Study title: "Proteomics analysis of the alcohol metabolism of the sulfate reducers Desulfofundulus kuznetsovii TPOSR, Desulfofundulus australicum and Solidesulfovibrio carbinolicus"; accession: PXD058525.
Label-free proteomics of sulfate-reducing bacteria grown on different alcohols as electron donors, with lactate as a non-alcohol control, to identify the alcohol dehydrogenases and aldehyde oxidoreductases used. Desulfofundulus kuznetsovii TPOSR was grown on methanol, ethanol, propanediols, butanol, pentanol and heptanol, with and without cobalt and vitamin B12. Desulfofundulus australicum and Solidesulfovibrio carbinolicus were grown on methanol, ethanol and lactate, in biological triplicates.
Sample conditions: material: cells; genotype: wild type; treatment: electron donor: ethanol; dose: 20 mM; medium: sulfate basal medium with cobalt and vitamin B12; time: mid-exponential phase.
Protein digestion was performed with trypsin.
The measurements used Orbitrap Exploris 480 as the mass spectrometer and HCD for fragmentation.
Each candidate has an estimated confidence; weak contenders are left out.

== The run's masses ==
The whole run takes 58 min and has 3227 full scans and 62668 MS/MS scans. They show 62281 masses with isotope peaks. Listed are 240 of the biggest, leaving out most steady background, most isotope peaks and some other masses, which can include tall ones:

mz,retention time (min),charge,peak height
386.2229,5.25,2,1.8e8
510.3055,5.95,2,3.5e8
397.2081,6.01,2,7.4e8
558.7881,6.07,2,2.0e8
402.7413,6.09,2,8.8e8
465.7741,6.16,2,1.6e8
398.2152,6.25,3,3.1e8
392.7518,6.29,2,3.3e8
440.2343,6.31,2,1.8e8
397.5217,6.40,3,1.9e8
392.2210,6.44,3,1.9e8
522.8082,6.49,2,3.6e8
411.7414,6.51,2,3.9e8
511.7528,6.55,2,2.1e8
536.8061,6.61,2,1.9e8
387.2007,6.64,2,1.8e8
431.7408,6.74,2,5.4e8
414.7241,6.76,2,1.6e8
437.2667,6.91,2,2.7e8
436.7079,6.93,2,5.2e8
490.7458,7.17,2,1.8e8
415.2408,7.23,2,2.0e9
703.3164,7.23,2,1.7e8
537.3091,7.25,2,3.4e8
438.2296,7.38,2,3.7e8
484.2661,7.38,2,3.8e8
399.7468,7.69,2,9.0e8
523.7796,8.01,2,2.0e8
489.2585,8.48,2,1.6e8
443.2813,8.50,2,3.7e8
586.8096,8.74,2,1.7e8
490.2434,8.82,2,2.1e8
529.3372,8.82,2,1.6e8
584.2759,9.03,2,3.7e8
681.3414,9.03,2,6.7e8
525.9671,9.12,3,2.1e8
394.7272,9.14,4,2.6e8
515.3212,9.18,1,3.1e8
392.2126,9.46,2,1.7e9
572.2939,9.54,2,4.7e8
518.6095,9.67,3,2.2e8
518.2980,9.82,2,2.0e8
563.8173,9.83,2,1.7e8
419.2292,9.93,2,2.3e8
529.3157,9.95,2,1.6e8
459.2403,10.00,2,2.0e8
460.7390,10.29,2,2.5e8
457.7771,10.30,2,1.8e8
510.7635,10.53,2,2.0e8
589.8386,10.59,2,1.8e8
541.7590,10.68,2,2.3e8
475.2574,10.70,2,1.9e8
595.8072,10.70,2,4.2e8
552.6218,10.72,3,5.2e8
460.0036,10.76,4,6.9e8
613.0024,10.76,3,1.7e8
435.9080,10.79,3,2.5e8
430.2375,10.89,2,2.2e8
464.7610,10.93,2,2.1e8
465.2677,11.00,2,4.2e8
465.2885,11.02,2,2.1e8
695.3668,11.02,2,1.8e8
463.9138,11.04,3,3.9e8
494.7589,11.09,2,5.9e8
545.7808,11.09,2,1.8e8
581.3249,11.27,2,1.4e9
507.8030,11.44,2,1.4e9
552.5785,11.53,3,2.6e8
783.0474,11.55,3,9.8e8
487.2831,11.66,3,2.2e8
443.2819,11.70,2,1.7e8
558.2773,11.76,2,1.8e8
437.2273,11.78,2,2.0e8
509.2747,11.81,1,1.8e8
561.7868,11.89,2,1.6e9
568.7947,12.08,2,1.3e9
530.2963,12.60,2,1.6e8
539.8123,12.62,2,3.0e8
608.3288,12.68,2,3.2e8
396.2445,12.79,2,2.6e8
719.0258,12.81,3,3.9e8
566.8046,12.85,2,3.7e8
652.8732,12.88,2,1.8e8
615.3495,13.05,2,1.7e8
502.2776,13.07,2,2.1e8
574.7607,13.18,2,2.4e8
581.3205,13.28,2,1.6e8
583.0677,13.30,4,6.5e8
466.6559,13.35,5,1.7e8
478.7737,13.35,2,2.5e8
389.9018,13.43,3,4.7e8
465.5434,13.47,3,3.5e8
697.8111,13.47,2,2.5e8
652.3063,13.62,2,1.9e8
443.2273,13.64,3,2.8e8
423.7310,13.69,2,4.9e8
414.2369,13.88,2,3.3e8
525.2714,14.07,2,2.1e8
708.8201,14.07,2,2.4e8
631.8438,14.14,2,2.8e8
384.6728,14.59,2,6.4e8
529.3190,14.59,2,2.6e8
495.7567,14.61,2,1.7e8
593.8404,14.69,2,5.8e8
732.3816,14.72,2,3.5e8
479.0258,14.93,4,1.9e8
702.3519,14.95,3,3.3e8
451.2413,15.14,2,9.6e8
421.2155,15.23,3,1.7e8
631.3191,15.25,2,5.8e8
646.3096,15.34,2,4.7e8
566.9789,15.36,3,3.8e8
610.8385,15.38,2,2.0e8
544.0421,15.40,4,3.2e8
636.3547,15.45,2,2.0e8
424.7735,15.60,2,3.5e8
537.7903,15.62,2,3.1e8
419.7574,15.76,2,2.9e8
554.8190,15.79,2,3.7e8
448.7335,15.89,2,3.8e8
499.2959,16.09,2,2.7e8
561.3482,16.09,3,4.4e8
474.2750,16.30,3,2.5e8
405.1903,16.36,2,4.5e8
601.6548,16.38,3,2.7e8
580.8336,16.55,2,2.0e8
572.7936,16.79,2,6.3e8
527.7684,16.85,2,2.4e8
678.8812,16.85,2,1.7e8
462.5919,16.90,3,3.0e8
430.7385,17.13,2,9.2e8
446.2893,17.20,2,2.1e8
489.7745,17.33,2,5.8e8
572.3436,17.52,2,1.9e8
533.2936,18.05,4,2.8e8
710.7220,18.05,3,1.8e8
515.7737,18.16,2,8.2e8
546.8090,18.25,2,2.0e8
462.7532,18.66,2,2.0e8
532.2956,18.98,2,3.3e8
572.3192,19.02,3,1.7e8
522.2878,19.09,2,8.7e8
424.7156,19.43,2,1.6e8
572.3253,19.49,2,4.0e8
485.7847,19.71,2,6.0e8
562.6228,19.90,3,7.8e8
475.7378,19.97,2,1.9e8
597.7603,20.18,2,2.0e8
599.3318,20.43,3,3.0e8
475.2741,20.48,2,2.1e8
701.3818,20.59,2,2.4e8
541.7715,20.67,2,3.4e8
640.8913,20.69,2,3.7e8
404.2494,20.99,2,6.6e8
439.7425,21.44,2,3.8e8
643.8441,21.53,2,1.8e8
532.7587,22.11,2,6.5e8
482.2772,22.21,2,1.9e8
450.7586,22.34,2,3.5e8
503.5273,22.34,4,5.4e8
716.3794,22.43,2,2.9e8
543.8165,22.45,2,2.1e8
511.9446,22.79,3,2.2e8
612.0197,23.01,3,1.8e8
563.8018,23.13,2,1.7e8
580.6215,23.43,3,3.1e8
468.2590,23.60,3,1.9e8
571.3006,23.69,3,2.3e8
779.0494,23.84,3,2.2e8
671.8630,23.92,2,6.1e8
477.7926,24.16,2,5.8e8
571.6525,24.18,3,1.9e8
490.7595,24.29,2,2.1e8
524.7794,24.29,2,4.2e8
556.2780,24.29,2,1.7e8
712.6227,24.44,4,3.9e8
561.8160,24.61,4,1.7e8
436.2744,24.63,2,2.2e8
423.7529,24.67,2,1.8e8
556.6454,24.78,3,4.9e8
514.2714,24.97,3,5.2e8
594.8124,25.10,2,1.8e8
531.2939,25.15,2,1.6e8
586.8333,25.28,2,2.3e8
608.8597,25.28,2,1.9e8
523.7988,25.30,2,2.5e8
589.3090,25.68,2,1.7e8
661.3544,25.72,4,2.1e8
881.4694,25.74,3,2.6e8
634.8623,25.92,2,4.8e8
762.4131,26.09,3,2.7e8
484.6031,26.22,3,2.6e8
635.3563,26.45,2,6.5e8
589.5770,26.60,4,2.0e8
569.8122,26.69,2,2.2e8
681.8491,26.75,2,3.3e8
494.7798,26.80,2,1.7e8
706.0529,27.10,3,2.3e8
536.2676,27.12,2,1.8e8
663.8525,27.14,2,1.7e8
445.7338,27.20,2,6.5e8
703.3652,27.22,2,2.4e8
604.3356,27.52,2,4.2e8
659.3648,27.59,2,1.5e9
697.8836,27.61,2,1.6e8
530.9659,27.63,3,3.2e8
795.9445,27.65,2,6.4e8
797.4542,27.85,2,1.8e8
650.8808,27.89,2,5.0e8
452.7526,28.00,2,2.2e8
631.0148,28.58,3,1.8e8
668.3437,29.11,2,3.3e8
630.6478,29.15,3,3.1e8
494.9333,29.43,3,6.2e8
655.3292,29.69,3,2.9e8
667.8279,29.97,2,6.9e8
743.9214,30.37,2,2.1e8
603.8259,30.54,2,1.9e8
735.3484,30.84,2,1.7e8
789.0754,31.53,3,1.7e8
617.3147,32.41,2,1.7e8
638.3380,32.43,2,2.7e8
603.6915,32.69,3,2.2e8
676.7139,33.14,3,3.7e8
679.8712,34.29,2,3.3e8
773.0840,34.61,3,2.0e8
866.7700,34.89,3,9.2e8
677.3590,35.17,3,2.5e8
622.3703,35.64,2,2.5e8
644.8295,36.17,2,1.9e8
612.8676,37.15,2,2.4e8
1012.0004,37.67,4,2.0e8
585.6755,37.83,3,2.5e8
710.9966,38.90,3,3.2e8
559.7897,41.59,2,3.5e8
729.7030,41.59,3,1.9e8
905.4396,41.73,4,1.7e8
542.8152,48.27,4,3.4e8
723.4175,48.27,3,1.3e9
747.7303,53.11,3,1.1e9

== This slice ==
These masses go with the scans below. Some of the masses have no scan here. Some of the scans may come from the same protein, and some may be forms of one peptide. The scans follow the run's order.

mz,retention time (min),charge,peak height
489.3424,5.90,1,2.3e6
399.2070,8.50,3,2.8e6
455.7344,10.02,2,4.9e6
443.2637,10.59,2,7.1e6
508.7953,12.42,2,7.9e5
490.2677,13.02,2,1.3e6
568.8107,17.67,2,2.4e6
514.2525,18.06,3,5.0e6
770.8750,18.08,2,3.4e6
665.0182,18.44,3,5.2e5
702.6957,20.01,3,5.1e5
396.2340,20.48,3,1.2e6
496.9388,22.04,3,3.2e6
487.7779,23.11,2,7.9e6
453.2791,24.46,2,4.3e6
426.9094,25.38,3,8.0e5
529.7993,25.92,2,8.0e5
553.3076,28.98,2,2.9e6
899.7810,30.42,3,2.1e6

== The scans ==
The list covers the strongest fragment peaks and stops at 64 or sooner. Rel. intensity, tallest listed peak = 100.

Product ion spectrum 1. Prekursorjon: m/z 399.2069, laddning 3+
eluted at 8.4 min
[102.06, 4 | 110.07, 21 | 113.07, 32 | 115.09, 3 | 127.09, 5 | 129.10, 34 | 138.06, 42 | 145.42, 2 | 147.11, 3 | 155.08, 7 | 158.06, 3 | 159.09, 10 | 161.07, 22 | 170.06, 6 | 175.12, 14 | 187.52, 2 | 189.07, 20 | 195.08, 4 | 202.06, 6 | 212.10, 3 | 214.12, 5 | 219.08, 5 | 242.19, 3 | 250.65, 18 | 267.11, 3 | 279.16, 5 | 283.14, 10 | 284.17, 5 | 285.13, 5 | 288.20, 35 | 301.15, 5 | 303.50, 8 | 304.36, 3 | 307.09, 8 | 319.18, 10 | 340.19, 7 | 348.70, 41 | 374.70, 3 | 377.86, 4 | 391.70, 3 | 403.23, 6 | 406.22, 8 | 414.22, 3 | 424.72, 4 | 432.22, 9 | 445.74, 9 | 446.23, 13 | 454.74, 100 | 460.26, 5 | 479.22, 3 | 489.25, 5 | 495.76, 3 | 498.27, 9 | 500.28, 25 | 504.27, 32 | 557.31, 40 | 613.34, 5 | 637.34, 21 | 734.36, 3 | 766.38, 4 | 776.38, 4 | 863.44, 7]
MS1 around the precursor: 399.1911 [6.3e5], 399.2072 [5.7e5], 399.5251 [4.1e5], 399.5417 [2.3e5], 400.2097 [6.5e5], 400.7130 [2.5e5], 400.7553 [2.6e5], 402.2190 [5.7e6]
Possible identities:
1. GMVPDHVRER, probability 95%
Source protein: Phosphopantetheine adenylyltransferase (coaD, A0A4P6HKE6, Solidesulfovibrio carbinolicus)
Annotated peaks:
- 454.74: y7(2+)
- 348.70: y5(2+)
- 504.27: y8(2+)
- 161.07: a2
- 110.07: Imm-H
- 189.07: b2
- 175.12: y1
- 446.23: y7-NH3(2+)
- 445.74: y7-H2O(2+)
- 406.22: y6(2+)
- 303.50: y7(3+)
- 340.19: y5-NH3(2+)
- 102.06: Imm-E
- 734.36: PDHVRE internal
- 495.76: y8-NH3(2+)

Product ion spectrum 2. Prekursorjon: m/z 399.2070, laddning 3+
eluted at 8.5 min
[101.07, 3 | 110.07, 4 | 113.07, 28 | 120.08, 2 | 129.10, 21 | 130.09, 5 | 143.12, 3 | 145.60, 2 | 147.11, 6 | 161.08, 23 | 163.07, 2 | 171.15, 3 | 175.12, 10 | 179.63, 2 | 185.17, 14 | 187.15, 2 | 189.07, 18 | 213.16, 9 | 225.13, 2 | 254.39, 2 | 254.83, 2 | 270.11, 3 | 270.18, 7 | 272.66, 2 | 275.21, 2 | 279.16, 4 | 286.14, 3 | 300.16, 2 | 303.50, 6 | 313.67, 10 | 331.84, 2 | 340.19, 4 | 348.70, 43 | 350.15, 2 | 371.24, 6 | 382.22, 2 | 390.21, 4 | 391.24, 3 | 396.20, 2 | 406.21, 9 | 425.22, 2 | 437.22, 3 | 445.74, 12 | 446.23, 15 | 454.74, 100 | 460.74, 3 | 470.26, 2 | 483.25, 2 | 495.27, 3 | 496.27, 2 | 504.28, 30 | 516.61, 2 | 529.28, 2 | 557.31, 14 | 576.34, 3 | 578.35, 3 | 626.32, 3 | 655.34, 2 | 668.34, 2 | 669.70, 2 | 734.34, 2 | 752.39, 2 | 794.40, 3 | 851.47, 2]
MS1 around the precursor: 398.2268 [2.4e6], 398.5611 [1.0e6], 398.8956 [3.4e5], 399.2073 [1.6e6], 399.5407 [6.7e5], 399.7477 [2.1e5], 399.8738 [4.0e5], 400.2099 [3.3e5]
The same precursor as scan 1 and at about the same time. Shared peaks include scan 1's b2, y1, y5(2+), y6(2+), y7(2+), y7(3+) and y8(2+).
Possible identities:
1. GMVPDHVRER, probability 90%
Source protein: Phosphopantetheine adenylyltransferase (coaD, A0A4P6HKE6, Solidesulfovibrio carbinolicus)
Annotated peaks:
- 454.74: y7(2+)
- 348.70: y5(2+)
- 504.28: y8(2+)
- 161.08: a2
- 189.07: b2
- 446.23: y7-NH3(2+)
- 445.74: y7-H2O(2+)
- 175.12: y1
- 406.21: y6(2+)
- 303.50: y7(3+)
- 340.19: y5-NH3(2+)
- 110.07: Imm-H
- 495.27: y8-H2O(2+)
- 794.40: y6-NH3

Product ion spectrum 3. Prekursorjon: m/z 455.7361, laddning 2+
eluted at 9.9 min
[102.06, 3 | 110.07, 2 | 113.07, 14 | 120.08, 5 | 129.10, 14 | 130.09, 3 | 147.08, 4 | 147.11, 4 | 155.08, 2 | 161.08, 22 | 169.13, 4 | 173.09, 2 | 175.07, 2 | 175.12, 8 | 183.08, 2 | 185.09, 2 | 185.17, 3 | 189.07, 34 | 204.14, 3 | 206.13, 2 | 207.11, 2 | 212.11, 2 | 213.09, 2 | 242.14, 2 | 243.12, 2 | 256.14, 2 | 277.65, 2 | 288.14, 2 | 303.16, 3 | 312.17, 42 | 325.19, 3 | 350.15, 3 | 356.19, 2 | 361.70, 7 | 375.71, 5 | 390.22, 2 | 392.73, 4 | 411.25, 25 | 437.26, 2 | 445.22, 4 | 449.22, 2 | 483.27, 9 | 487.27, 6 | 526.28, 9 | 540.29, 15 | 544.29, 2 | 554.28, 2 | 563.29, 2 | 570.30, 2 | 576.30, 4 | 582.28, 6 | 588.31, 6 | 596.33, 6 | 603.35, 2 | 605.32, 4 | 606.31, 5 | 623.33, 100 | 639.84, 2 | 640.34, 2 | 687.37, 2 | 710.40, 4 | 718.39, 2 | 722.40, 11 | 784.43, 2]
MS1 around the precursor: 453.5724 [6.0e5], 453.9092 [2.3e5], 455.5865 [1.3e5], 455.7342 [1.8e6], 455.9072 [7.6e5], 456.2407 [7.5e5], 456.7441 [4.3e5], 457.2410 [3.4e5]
Against scan 1, the neutral mass is about 285.14 Da lighter. Shared peaks include scan 1's b2 and y1. Shifted by that mass, divided by the ion's charge: scan 1's y7(2+) to 312.17 (y5(2+) here), y8(2+) to 361.70 (y6(2+) here).
Possible identities:
1. GMVPDHVR, probability 99%
Source protein: Phosphopantetheine adenylyltransferase (coaD, A0A4P6HKE6, Solidesulfovibrio carbinolicus)
Annotated peaks:
- 623.33: y5
- 312.17: y5(2+)
- 189.07: b2
- 411.25: y3
- 161.08: a2
- 722.40: y6
- 526.28: y4
- 175.12: y1
- 361.70: y6(2+)
- 605.32: y5-H2O
- 303.16: y5-H2O(2+)
- 350.15: PDH internal
- 110.07: Imm-H
- 288.14: b3
- 213.09: PD internal
- 449.22: VPDH internal
- 185.09: PD-CO internal

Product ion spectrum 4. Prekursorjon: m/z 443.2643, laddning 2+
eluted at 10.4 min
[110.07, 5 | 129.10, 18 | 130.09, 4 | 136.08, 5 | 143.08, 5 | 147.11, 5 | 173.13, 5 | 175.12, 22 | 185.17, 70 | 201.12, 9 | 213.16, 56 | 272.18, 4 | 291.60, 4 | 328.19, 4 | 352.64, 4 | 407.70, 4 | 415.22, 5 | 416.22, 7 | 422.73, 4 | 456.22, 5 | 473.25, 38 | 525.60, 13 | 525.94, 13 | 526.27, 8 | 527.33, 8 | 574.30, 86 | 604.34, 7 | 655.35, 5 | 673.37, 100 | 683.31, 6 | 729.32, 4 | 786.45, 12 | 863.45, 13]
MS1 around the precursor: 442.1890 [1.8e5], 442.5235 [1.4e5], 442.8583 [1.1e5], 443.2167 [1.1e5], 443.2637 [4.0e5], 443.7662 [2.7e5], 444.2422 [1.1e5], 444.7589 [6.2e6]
Possible identities:
1. VLVTGGPSR, probability 99%
Source protein: Fructose-bisphosphate aldolase (C3Y92_17365, A0A4P6HP83, Solidesulfovibrio carbinolicus)
Annotated peaks:
- 673.37: y7
- 574.30: y6
- 185.17: a2
- 213.16: b2
- 473.25: y5
- 175.12: y1
- 786.45: y8
- 201.12: VT internal
- 416.22: y4
- 456.22: y5-NH3
- 173.13: VT-CO internal
- 655.35: y7-H2O

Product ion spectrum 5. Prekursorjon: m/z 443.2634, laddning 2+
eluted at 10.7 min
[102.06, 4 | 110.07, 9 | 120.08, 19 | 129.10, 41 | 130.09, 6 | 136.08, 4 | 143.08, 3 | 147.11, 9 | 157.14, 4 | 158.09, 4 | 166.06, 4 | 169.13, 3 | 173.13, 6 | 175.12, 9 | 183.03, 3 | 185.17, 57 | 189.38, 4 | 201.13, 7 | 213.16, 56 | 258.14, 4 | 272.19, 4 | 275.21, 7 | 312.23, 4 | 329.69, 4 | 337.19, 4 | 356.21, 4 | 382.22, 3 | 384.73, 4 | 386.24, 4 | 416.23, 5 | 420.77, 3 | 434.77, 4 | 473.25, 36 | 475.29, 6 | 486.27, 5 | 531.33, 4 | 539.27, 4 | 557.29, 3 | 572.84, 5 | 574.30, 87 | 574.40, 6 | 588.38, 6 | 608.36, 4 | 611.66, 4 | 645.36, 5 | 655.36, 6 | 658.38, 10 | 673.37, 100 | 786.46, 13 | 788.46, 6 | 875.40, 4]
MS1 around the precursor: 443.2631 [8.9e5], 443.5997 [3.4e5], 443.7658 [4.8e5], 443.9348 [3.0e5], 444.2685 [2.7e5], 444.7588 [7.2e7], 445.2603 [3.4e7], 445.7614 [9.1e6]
The same precursor as scan 4 and at about the same time. Shared peaks include scan 4's b2, y1, y4, y5, y6, y7 and y8.
Possible identities:
1. VLVTGGPSR, probability 99%
Source protein: Fructose-bisphosphate aldolase (C3Y92_17365, A0A4P6HP83, Solidesulfovibrio carbinolicus)
Annotated peaks:
- 673.37: y7
- 574.30: y6
- 185.17: a2
- 213.16: b2
- 473.25: y5
- 786.46: y8
- 175.12: y1
- 201.13: VT internal
- 655.36: y7-H2O
- 173.13: VT-CO internal
- 416.23: y4
- 312.23: b3
- 384.73: y8-H2O(2+)
- 337.19: y7(2+)
- 158.09: y1-NH3

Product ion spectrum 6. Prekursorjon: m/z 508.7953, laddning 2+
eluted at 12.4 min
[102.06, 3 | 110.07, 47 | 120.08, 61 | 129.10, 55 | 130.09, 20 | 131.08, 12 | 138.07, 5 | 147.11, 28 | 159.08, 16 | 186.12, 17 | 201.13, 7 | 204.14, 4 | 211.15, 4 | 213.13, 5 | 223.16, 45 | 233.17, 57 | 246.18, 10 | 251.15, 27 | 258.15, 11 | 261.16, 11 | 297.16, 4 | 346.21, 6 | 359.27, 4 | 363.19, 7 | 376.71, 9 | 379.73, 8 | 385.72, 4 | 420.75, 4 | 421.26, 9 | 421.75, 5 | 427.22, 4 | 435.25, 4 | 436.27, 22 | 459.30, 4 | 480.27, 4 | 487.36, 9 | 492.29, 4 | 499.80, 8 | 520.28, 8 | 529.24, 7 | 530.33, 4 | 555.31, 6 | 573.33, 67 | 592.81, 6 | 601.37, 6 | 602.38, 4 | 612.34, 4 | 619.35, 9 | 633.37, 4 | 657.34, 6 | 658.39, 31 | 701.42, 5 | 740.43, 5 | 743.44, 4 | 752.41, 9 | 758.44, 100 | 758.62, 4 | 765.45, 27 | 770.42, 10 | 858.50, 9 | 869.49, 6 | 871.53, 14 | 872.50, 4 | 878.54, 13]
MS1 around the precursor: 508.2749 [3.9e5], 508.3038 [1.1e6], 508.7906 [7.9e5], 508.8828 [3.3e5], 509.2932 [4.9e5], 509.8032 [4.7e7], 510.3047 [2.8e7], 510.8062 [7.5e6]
Possible identities:
1. SAVTGAALGAAK, probability 99%
Source protein: Fatty-acid--CoA ligase (C3Y92_09235, A0A4P6HL49, Solidesulfovibrio carbinolicus)
Annotated peaks:
- 129.10: y1-H2O
- 658.39: y8
- 147.11: y1
- 130.09: y1-NH3
- 159.08: b2
- 131.08: a2
- 258.15: b3
- 858.50: y10
- 201.13: y2-NH3
- 346.21: y4
- 601.37: y7
- 459.30: y5
- 530.33: y6
- 420.75: y10-H2O(2+)

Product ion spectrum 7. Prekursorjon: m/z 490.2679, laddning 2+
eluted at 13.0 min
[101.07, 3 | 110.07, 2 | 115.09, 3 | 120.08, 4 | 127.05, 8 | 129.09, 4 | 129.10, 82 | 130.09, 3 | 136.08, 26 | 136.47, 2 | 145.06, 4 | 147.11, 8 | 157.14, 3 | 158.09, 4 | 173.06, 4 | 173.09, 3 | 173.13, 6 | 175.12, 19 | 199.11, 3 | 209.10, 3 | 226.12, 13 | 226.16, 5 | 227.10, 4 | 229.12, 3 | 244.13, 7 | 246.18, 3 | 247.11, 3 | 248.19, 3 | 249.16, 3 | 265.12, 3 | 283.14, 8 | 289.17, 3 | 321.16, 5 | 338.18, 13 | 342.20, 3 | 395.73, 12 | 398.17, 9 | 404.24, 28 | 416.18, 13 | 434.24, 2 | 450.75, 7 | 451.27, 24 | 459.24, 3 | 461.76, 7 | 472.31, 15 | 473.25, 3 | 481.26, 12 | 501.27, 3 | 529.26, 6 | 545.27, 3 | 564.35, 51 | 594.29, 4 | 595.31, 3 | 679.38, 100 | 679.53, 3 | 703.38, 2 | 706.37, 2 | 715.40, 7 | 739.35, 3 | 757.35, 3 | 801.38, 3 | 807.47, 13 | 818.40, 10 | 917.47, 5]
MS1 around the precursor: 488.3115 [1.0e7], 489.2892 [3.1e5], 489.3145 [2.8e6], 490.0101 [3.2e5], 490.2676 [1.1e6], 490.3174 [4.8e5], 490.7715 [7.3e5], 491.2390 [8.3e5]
Possible identities:
1. GDKDLLYR, probability 99%
Source protein: histidine kinase (C3Y92_19780, A0A4P6HR89, Solidesulfovibrio carbinolicus)
Annotated peaks:
- 679.38: y5
- 564.35: y4
- 404.24: y6(2+)
- 136.08: Imm-Y
- 451.27: y3
- 175.12: y1
- 416.18: b4
- 807.47: y6
- 338.18: y2
- 395.73: y6-NH3(2+)
- 481.26: prec-H2O(2+)
- 398.17: b4-H2O
- 283.14: b3-H2O
- 461.76: y7(2+)
- 529.26: b5
- 321.16: y2-NH3
- 145.06: a2
- 173.06: b2
- 158.09: y1-NH3
- 501.27: a5
- 342.20: DLL internal
- 229.12: DL internal
- 434.24: y3-NH3

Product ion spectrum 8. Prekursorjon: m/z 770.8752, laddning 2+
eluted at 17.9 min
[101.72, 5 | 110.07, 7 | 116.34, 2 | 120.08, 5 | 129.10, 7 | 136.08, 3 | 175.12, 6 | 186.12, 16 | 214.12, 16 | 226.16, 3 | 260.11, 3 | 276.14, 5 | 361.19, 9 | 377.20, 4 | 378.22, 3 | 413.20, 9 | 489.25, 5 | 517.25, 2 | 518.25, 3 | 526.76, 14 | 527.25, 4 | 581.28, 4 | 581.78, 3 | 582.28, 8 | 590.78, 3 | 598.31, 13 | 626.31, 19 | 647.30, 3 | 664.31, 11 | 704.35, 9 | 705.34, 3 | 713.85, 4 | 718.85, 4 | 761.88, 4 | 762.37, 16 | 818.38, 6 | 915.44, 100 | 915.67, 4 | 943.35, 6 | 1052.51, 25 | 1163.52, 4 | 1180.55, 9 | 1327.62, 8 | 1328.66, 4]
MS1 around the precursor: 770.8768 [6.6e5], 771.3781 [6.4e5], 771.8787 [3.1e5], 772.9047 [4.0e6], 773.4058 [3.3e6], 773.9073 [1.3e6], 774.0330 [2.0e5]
Possible identities:
1. NVFQHPNPTEAMR, probability 99%
Source protein: Fructose-bisphosphate aldolase (C3Y92_17365, A0A4P6HP83, Solidesulfovibrio carbinolicus)
Annotated peaks:
- 915.44: y8
- 1052.51: y9
- 626.31: b5
- 186.12: a2
- 762.37: prec-NH3(2+)
- 214.12: b2
- 526.76: y9(2+)
- 598.31: a5
- 664.31: y11(2+)
- 361.19: b3
- 413.20: FQH internal
- 704.35: y6
- 1180.55: y10
- 1327.62: y11
- 110.07: Imm-H
- 818.38: y7
- 175.12: y1
- 120.08: Imm-F
- 276.14: FQ internal
- 489.25: b4
- 377.20: y3
- 1163.52: y10-NH3
- 713.85: y12(2+)
- 761.88: prec-H2O(2+)
- 705.34: b6-H2O
- 590.78: y10(2+)
- 518.25: b9(2+)
- 581.78: y10-H2O(2+)

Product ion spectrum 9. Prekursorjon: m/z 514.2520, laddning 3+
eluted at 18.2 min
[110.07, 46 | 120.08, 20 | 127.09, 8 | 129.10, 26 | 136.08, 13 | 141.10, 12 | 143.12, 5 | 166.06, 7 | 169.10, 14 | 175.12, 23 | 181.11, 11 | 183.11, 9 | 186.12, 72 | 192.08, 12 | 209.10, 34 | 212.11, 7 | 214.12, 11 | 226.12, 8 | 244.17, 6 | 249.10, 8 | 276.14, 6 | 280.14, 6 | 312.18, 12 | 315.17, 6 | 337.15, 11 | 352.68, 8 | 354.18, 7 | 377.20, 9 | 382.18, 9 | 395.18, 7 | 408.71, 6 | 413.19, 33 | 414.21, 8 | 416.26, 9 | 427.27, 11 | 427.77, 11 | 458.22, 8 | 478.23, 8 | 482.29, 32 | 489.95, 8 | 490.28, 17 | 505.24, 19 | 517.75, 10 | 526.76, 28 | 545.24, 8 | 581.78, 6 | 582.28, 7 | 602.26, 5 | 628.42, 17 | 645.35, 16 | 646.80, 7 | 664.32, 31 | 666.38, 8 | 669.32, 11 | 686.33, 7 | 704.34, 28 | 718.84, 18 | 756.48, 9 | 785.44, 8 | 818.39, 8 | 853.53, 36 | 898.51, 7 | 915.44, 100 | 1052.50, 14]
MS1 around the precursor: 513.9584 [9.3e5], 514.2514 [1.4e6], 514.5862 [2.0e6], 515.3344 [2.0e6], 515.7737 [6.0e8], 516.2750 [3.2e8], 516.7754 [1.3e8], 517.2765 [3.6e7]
Same neutral mass as scan 8, at another charge and at about the same time. The peaks in common include scan 8's y1, y3, y6, y7, y8, y9, y9(2+) and y11(2+).
Possible identities:
1. NVFQHPNPTEAMR, probability 99%
Source protein: Fructose-bisphosphate aldolase (C3Y92_17365, A0A4P6HP83, Solidesulfovibrio carbinolicus)
Annotated peaks:
- 915.44: y8
- 186.12: a2
- 110.07: Imm-H
- 413.19: FQH internal
- 664.32: y11(2+)
- 526.76: y9(2+)
- 704.34: y6
- 175.12: y1
- 120.08: Imm-F
- 1052.50: y9
- 214.12: b2
- 517.75: y9-H2O(2+)
- 377.20: y3
- 352.68: y6(2+)
- 458.22: y8(2+)
- 818.39: y7
- 212.11: PN internal
- 582.28: y10-NH3(2+)
- 686.33: y6-H2O
- 581.78: y10-H2O(2+)
- 276.14: FQ internal
Likely interfering peptide: AHADKYPQLVQLR, charge 3, m/z 513.62; its peaks: b2 209.10, b3 280.14, y3 416.26, y5 628.42, y6 756.48, y7 853.53

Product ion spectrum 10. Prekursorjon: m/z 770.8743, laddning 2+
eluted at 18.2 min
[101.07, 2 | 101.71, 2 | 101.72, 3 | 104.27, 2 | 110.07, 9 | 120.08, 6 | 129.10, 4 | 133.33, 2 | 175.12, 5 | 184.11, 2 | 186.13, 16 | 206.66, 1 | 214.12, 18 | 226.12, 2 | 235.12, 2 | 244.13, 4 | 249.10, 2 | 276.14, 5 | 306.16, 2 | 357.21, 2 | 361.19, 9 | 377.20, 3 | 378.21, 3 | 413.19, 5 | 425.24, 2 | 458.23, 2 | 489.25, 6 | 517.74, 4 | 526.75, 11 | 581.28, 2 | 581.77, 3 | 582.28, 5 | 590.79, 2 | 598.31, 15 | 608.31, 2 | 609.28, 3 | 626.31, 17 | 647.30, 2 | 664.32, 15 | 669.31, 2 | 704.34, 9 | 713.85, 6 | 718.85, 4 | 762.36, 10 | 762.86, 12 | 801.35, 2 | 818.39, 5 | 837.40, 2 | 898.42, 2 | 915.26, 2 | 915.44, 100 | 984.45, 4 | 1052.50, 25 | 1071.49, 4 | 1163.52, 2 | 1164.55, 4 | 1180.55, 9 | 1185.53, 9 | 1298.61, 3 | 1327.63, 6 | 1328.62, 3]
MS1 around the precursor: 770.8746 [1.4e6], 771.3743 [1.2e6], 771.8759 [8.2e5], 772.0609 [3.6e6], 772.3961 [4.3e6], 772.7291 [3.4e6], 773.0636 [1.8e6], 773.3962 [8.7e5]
The same neutral mass as scan 9, at another charge and at about the same time. Recurring here: scan 9's y3, y6, y7, y8, y8(2+), y9, y9(2+) and y11(2+).
Possible identities:
1. NVFQHPNPTEAMR, probability 99%
Source protein: Fructose-bisphosphate aldolase (C3Y92_17365, A0A4P6HP83, Solidesulfovibrio carbinolicus)
Annotated peaks:
- 915.44: y8
- 1052.50: y9
- 214.12: b2
- 626.31: b5
- 186.13: a2
- 598.31: a5
- 664.32: y11(2+)
- 526.75: y9(2+)
- 762.36: prec-NH3(2+)
- 110.07: Imm-H
- 704.34: y6
- 1180.55: y10
- 361.19: b3
- 713.85: y12(2+)
- 489.25: b4
- 120.08: Imm-F
- 1327.63: y11
- 818.39: y7
- 175.12: y1
- 413.19: FQH internal
- 276.14: FQ internal
- 1164.55: b10
- 517.74: y9-H2O(2+)
- 377.20: y3
- 609.28: b5-NH3
- 581.77: y10-H2O(2+)
- 1163.52: y10-NH3
- 801.35: y7-NH3
- 898.42: y8-NH3
- 837.40: b7
- 590.79: y10(2+)
- 306.16: y2
- 458.23: y8(2+)
- 101.07: Imm-Q
- 608.31: b5-H2O

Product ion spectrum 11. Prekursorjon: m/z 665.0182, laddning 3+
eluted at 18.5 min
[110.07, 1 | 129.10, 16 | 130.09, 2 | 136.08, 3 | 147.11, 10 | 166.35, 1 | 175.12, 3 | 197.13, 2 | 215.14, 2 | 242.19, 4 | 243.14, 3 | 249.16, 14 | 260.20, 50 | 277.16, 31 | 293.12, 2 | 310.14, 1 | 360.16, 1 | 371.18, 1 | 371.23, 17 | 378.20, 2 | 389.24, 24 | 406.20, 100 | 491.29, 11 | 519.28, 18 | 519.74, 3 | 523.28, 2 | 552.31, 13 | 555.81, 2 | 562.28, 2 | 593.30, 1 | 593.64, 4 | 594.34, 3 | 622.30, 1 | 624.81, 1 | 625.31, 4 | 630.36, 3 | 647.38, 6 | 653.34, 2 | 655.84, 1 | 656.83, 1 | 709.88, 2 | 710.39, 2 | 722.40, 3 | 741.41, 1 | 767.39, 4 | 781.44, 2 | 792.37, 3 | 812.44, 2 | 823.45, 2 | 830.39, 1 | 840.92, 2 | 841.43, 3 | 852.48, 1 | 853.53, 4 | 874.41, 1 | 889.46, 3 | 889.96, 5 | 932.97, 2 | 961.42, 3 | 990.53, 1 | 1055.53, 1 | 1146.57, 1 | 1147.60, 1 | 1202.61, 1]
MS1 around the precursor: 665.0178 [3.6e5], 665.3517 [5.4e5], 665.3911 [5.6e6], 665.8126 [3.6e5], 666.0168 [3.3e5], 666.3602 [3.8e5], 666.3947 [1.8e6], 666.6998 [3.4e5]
Possible identities:
1. KSPFDISASAHAHQELVR, probability 90%
Source protein: Ech hydrogenase subunit EchB (C3Y92_19030, A0A4P6I586, Solidesulfovibrio carbinolicus)
Annotated peaks:
- 767.39: y14(2+)
- 889.46: y16(2+)
- 175.12: y1
- 840.92: y15(2+)
- 562.28: b11-H2O(2+)
- 710.39: y13(2+) iso1
- 781.44: y6
- 709.88: y13(2+)
- 653.34: y12(2+)
- 932.97: y17(2+)
- 110.07: Imm-H
- 593.30: y16(3+)
- 852.48: y7
- 1147.60: y10
Likely interfering peptide: KFNEAFPPGPAR, charge 2, m/z 665.85; its peaks: y6 594.34, y7 741.41, y10 1055.53, y11 1202.61

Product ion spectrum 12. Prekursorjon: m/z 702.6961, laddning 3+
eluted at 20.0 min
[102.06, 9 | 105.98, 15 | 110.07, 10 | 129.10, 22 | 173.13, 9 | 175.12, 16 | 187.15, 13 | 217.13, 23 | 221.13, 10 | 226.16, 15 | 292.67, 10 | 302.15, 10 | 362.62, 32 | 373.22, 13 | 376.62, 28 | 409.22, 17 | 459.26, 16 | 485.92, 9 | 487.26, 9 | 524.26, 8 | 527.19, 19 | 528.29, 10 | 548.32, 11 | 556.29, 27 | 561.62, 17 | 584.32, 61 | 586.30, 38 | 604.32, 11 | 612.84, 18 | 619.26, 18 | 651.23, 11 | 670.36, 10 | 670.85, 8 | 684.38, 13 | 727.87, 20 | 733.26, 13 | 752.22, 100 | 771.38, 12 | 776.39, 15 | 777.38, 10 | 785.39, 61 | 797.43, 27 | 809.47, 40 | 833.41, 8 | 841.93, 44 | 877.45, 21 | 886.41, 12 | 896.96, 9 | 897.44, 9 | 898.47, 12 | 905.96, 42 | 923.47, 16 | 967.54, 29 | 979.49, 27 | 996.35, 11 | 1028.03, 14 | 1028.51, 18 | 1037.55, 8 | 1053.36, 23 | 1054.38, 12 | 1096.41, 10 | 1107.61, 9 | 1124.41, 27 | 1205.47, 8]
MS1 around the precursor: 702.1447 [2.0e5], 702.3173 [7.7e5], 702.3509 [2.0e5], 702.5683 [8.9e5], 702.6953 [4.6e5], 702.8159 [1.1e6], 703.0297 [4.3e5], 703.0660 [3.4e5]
Possible identities:
1. TIVESHNAALALDNAPEGGAR, probability 90%
Source protein: histidine kinase (C3Y92_19780, A0A4P6HR89, Solidesulfovibrio carbinolicus)
Annotated peaks:
- 586.30: y6
- 923.47: b9
- 175.12: y1
- 187.15: a2
- 886.41: y9
- 771.38: y8
- 110.07: Imm-H
- 102.06: Imm-E

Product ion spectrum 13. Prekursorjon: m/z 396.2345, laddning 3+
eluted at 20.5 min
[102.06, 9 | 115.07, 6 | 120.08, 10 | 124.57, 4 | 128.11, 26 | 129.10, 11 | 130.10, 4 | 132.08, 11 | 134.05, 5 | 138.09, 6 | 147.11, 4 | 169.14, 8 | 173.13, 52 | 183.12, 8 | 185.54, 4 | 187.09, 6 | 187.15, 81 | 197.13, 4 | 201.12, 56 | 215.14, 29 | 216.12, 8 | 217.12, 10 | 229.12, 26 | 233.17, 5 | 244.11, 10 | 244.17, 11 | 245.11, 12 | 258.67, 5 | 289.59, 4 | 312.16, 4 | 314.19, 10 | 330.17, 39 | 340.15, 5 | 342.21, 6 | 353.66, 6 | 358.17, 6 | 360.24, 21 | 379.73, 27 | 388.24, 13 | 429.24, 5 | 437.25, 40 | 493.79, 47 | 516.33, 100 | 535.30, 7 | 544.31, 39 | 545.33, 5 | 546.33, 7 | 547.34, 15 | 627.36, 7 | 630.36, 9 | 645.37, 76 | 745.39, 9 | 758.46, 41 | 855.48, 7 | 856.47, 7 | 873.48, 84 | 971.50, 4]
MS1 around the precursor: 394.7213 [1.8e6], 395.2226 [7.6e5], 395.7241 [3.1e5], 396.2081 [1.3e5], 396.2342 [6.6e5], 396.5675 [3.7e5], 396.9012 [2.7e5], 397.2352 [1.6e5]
Possible identities:
1. VTLDLEGVGRK, probability 99%
Source protein: Fatty-acid--CoA ligase (C3Y92_09235, A0A4P6HL49, Solidesulfovibrio carbinolicus)
Annotated peaks:
- 516.33: y5
- 873.48: y8
- 187.15: TL-CO internal
- 645.37: y6
- 201.12: b2
- 173.13: a2
- 493.79: y9(2+)
- 758.46: y7
- 437.25: y8(2+)
- 330.17: TLD internal
- 544.31: y10(2+)
- 215.14: TL internal
- 379.73: y7(2+)
- 229.12: LD internal
- 360.24: y3
- 129.10: y1-H2O
- 314.19: y6-H2O(2+)
- 102.06: Imm-E
- 183.12: b2-H2O
- 535.30: y10-H2O(2+)
- 627.36: y6-H2O
- 855.48: y8-H2O
- 856.47: y8-NH3
- 342.21: LDL internal
- 429.24: b4
- 258.67: y5(2+)
- 147.11: y1
- 197.13: TL-H2O internal
- 312.16: TLD-H2O internal

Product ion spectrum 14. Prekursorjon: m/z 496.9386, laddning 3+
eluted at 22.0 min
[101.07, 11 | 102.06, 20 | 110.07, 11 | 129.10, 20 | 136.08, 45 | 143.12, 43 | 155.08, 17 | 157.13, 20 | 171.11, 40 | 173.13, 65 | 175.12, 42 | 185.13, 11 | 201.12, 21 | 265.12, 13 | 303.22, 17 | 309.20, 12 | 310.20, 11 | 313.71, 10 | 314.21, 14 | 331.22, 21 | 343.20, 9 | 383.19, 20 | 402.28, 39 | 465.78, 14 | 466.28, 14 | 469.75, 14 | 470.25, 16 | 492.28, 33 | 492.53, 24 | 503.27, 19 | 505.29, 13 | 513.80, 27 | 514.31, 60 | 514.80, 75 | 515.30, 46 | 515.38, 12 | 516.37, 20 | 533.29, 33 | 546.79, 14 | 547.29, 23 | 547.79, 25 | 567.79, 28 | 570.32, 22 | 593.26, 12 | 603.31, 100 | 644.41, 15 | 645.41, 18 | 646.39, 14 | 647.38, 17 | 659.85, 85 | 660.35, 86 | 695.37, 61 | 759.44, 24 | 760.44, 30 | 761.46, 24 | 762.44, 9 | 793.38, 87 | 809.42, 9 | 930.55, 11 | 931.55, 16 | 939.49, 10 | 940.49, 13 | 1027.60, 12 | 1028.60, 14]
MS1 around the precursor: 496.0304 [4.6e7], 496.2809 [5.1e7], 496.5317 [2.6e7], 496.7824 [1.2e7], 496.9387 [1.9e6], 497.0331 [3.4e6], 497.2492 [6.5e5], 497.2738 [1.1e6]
Possible identities:
1. VAIAEQVFANDRR, probability 99%
Source protein: Phosphopantetheine adenylyltransferase (coaD, A0A4P6HKE6, Solidesulfovibrio carbinolicus)
Annotated peaks:
- 603.31: y10(2+)
- 660.35: y11(2+) iso1
- 659.85: y11(2+)
- 695.37: y12(2+)
- 143.12: a2
- 175.12: y1
- 171.11: b2
- 567.79: y9(2+)
- 331.22: y2
- 102.06: Imm-E
- 503.27: y8(2+)
- 101.07: Imm-Q

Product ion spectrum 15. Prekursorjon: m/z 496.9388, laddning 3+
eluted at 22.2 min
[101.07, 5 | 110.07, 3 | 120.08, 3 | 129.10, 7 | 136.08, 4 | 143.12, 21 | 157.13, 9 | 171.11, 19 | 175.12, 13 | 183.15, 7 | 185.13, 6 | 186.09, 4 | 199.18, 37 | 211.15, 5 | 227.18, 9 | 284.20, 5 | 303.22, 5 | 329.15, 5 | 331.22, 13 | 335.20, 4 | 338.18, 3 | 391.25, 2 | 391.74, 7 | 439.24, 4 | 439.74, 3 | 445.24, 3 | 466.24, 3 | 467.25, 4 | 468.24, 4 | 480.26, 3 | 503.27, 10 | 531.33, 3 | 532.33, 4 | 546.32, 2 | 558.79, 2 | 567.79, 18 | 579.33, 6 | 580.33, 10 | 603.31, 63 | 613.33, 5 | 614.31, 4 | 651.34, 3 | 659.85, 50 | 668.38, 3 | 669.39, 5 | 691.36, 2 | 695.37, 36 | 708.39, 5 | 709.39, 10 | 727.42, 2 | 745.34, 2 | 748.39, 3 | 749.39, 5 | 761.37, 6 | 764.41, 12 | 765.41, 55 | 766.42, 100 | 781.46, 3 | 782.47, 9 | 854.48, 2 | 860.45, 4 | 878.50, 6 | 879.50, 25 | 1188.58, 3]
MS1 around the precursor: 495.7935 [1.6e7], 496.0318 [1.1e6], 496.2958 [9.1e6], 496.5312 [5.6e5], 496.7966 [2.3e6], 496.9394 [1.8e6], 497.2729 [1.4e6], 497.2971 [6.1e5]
The same precursor as scan 14 and at about the same time. Shared peaks include scan 14's b2, y1, y2, y8(2+), y9(2+), y10(2+), y11(2+) and y12(2+).
Possible identities:
1. VAIAEQVFANDRR, probability 99%
Source protein: Phosphopantetheine adenylyltransferase (coaD, A0A4P6HKE6, Solidesulfovibrio carbinolicus)
Annotated peaks:
- 603.31: y10(2+)
- 659.85: y11(2+)
- 695.37: y12(2+)
- 143.12: a2
- 171.11: b2
- 567.79: y9(2+)
- 175.12: y1
- 331.22: y2
- 503.27: y8(2+)
- 761.37: y6-NH3
- 101.07: Imm-Q
- 284.20: b3
- 329.15: AEQ internal
- 860.45: y7-NH3
- 614.31: y5-NH3
- 439.24: y7(2+)
- 120.08: Imm-F
- 651.34: y11-NH3(2+)
- 1188.58: y10-NH3
- 558.79: y9-H2O(2+)

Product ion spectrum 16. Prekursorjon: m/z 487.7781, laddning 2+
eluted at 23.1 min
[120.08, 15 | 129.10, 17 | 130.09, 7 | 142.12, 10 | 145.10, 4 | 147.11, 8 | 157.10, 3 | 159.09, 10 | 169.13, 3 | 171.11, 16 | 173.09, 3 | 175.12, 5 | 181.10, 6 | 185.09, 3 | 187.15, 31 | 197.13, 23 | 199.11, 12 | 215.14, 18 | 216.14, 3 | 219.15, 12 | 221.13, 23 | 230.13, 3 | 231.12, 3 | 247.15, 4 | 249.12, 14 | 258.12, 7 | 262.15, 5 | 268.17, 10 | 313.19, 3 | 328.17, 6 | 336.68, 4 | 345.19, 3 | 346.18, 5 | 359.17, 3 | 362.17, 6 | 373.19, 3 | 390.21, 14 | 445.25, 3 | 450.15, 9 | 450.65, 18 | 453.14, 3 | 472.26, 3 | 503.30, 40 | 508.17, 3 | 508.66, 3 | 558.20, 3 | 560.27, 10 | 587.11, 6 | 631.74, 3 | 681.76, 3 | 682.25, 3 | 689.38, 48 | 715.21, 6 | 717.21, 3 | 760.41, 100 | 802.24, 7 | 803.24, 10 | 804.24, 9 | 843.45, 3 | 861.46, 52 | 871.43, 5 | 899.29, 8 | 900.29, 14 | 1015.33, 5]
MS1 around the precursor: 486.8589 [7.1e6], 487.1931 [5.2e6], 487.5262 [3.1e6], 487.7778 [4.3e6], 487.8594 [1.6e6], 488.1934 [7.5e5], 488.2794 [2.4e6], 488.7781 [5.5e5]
Possible identities:
1. ITAWLQSR, probability 99%
Source protein: Ech hydrogenase subunit EchB (C3Y92_19030, A0A4P6I586, Solidesulfovibrio carbinolicus)
Annotated peaks:
- 760.41: y6
- 861.46: y7
- 689.38: y5
- 503.30: y4
- 187.15: a2
- 197.13: b2-H2O
- 215.14: b2
- 390.21: y3
- 268.17: b3-H2O
- 159.09: Imm-W
- 258.12: AW internal
- 175.12: y1
- 262.15: y2
- 336.68: y5-NH3(2+)
- 145.10: TA-CO internal
- 359.17: TAW internal
- 345.19: y5(2+)
- 230.13: AW-CO internal
- 843.45: y7-H2O
- 173.09: TA internal
- 472.26: b4
- 373.19: y3-NH3

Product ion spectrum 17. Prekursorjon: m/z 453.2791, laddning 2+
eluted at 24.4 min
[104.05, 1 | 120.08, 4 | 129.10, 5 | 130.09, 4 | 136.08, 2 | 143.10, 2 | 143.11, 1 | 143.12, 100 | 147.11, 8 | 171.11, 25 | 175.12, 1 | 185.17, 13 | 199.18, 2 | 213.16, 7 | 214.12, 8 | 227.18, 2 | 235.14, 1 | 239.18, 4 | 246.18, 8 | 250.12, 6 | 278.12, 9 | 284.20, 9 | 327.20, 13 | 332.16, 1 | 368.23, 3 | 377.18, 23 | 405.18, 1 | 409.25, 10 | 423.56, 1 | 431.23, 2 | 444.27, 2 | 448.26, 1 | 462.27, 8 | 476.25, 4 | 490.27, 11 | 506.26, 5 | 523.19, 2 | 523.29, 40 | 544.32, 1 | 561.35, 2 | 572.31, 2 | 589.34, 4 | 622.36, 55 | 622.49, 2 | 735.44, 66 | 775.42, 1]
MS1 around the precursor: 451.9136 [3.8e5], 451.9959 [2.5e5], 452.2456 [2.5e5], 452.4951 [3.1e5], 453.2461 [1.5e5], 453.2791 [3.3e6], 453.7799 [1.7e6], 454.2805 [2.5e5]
Possible identities:
1. GLLVNYVK, probability 99%
Source protein: Phosphopantetheine adenylyltransferase (coaD, A0A4P6HKE6, Solidesulfovibrio carbinolicus)
Annotated peaks:
- 143.12: a2
- 735.44: y6
- 622.36: y5
- 523.29: y4
- 171.11: b2
- 377.18: VNY internal
- 327.20: LVN internal
- 185.17: LV-CO internal
- 490.27: LVNY internal
- 409.25: y3
- 278.12: NY internal
- 284.20: b3
- 246.18: y2
- 147.11: y1
- 214.12: VN internal
- 213.16: LV internal
- 250.12: NY-CO internal
- 506.26: y4-NH3
- 129.10: y1-H2O
- 476.25: VNYV internal
- 130.09: y1-NH3
- 368.23: y6(2+)
- 444.27: prec-H2O(2+)
- 136.08: Imm-Y
- 227.18: LL internal
- 199.18: LL-CO internal

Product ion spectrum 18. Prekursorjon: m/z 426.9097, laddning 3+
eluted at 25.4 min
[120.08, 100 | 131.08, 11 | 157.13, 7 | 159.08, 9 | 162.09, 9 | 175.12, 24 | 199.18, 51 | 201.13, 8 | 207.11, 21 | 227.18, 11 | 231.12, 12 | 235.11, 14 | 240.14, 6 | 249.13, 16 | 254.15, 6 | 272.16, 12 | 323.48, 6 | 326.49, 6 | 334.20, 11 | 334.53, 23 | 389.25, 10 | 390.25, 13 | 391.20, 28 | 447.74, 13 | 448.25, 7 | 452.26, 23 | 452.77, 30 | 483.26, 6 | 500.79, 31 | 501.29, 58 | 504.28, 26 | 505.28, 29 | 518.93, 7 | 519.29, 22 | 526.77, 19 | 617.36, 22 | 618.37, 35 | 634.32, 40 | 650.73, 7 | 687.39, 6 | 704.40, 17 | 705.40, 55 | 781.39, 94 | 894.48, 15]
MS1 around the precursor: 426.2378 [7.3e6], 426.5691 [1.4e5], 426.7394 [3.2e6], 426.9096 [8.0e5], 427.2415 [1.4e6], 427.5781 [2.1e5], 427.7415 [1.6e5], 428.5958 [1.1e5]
Possible identities:
1. LLSAIFDESKR, probability 99%
Source protein: histidine kinase (C3Y92_19780, A0A4P6HR89, Solidesulfovibrio carbinolicus)
Annotated peaks:
- 120.08: Imm-F
- 781.39: y6
- 199.18: a2
- 634.32: y5
- 391.20: y6(2+)
- 175.12: y1
- 519.29: y4
- 526.77: y9(2+)
- 894.48: y7
- 447.74: y7(2+)
- 390.25: y3
- 272.16: LSA internal
- 227.18: b2
- 131.08: SA-CO internal
- 159.08: SA internal
- 201.13: LS internal
- 254.15: LSA-H2O internal
- 483.26: y8(2+)

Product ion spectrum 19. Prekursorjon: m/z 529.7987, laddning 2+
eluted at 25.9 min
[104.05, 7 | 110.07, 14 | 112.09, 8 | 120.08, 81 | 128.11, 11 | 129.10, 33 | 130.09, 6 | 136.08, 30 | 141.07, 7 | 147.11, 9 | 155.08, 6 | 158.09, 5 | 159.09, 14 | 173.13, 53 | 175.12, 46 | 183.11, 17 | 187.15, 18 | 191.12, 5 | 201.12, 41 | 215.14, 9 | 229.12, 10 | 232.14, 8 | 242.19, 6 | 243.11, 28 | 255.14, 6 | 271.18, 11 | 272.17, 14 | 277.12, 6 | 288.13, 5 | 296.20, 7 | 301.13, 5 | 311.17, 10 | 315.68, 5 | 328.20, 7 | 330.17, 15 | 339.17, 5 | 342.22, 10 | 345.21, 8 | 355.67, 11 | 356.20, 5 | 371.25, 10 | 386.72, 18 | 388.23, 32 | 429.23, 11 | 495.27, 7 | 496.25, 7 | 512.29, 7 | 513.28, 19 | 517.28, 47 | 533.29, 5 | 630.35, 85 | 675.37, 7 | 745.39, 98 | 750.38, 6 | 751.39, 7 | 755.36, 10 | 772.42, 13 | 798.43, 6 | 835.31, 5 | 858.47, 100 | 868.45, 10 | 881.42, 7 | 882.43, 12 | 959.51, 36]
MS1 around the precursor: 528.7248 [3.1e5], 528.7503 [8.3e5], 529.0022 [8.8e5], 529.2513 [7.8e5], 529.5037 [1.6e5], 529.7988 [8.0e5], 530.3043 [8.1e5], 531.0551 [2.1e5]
Against scan 13, the neutral mass is about 128.10 Da lighter. The peaks in common include that scan's b2 and b4. Moved by the same mass: scan 13's y3 to 232.14 (y2 here), y5 to 388.23 (y4 here), y6 to 517.28 (y5 here), y7 to 630.35 (y6 here), y8 to 745.39 (y7 here).
Possible identities:
1. VTLDLEGVGR, probability 99%
Source protein: Fatty-acid--CoA ligase (C3Y92_09235, A0A4P6HL49, Solidesulfovibrio carbinolicus)
Annotated peaks:
- 858.47: y8
- 745.39: y7
- 630.35: y6
- 173.13: a2
- 517.28: y5
- 175.12: y1
- 201.12: b2
- 959.51: y9
- 388.23: y4
- 187.15: TL-CO internal
- 183.11: b2-H2O
- 330.17: TLD internal
- 429.23: b4
- 229.12: LD internal
- 215.14: TL internal
- 232.14: y2
- 112.09: Imm-R-NH3
- 296.20: b3-H2O
- 158.09: y1-NH3

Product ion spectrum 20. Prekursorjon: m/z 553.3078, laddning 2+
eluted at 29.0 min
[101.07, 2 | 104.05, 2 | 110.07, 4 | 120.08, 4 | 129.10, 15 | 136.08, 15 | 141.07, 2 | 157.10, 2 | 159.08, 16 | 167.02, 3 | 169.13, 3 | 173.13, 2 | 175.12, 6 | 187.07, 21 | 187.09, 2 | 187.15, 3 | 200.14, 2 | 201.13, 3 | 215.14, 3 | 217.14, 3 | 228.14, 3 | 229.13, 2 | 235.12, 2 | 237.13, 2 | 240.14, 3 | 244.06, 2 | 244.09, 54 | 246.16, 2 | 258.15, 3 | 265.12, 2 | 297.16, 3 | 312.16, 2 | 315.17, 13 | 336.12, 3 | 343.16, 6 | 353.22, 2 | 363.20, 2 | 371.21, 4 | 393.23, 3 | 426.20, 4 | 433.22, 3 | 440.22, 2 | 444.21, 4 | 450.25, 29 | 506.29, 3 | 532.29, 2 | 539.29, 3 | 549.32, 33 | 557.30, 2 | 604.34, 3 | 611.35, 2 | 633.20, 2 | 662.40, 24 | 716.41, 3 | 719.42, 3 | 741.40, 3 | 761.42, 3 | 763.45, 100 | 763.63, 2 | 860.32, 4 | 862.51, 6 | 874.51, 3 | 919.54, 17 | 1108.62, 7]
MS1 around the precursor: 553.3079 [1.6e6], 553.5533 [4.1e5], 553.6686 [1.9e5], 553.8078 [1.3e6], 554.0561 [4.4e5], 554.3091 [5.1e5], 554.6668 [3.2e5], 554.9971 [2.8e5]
Possible identities:
1. DAGVTLVGFAR, probability 99%
Source protein: Fatty-acid--CoA ligase (C3Y92_09235, A0A4P6HL49, Solidesulfovibrio carbinolicus)
Annotated peaks:
- 763.45: y7
- 244.09: b3
- 549.32: y5
- 450.25: y4
- 662.40: y6
- 187.07: b2
- 919.54: y9
- 159.08: a2
- 129.10: GV-CO internal
- 315.17: a4
- 175.12: y1
- 343.16: b4
- 862.51: y8
- 120.08: Imm-F
- 444.21: b5
- 426.20: b5-H2O
- 240.14: GVT-H2O internal
- 228.14: AGV internal
- 393.23: y3
- 433.22: y4-NH3
- 187.15: TL-CO internal
- 258.15: GVT internal
- 201.13: VT internal
- 215.14: TL internal
- 539.29: b6-H2O
- 157.10: GV internal
- 173.13: VT-CO internal
- 557.30: b6
- 532.29: y5-NH3
- 229.13: y2-NH3
- 246.16: y2

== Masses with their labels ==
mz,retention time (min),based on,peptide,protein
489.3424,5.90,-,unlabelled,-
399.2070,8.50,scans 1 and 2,GMVPDHVRER,coaD
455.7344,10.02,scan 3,GMVPDHVR,coaD
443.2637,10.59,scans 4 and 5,VLVTGGPSR,Fructose-bisphosphate aldolase (A0A4P6HP83)
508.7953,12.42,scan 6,SAVTGAALGAAK,Fatty-acid--CoA ligase (A0A4P6HL49)
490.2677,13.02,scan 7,GDKDLLYR,histidine kinase (A0A4P6HR89)
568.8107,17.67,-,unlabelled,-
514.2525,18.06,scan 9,NVFQHPNPTEAMR,Fructose-bisphosphate aldolase (A0A4P6HP83)
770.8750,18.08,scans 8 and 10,NVFQHPNPTEAMR,Fructose-bisphosphate aldolase (A0A4P6HP83)
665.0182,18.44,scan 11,KSPFDISASAHAHQELVR,Ech hydrogenase subunit EchB (A0A4P6I586)
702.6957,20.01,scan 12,TIVESHNAALALDNAPEGGAR,histidine kinase (A0A4P6HR89)
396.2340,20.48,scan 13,VTLDLEGVGRK,Fatty-acid--CoA ligase (A0A4P6HL49)
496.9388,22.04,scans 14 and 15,VAIAEQVFANDRR,coaD
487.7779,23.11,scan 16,ITAWLQSR,Ech hydrogenase subunit EchB (A0A4P6I586)
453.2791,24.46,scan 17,GLLVNYVK,coaD
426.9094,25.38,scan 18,LLSAIFDESKR,histidine kinase (A0A4P6HR89)
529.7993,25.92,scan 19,VTLDLEGVGR,Fatty-acid--CoA ligase (A0A4P6HL49)
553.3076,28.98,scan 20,DAGVTLVGFAR,Fatty-acid--CoA ligase (A0A4P6HL49)
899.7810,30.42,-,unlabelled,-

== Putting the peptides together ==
- Scans 1, 2, 3, 14, 15 and 17: 4 peptides of Phosphopantetheine adenylyltransferase (coaD, A0A4P6HKE6, Solidesulfovibrio carbinolicus). These scans cover residues 56-68, 76-83 and 148-157 of its 174 residues.
- Scans 4, 5, 8, 9 and 10: 2 peptides of Fructose-bisphosphate aldolase (C3Y92_17365, A0A4P6HP83, Solidesulfovibrio carbinolicus). These scans cover residues 197-205 and 231-243 of its 285 residues.
- Scans 6, 13, 19 and 20: 4 peptides of Fatty-acid--CoA ligase (C3Y92_09235, A0A4P6HL49, Solidesulfovibrio carbinolicus). These scans cover residues 33-43 and 197-219 of its 237 residues.
- Scans 7, 12 and 18: 3 peptides of histidine kinase (C3Y92_19780, A0A4P6HR89, Solidesulfovibrio carbinolicus). These scans cover residues 303-313, 371-378 and 454-474 of its 482 residues.
- Scans 11 and 16: 2 peptides of Ech hydrogenase subunit EchB (C3Y92_19030, A0A4P6I586, Solidesulfovibrio carbinolicus). These scans cover residues 28-35 and 177-194 of its 282 residues.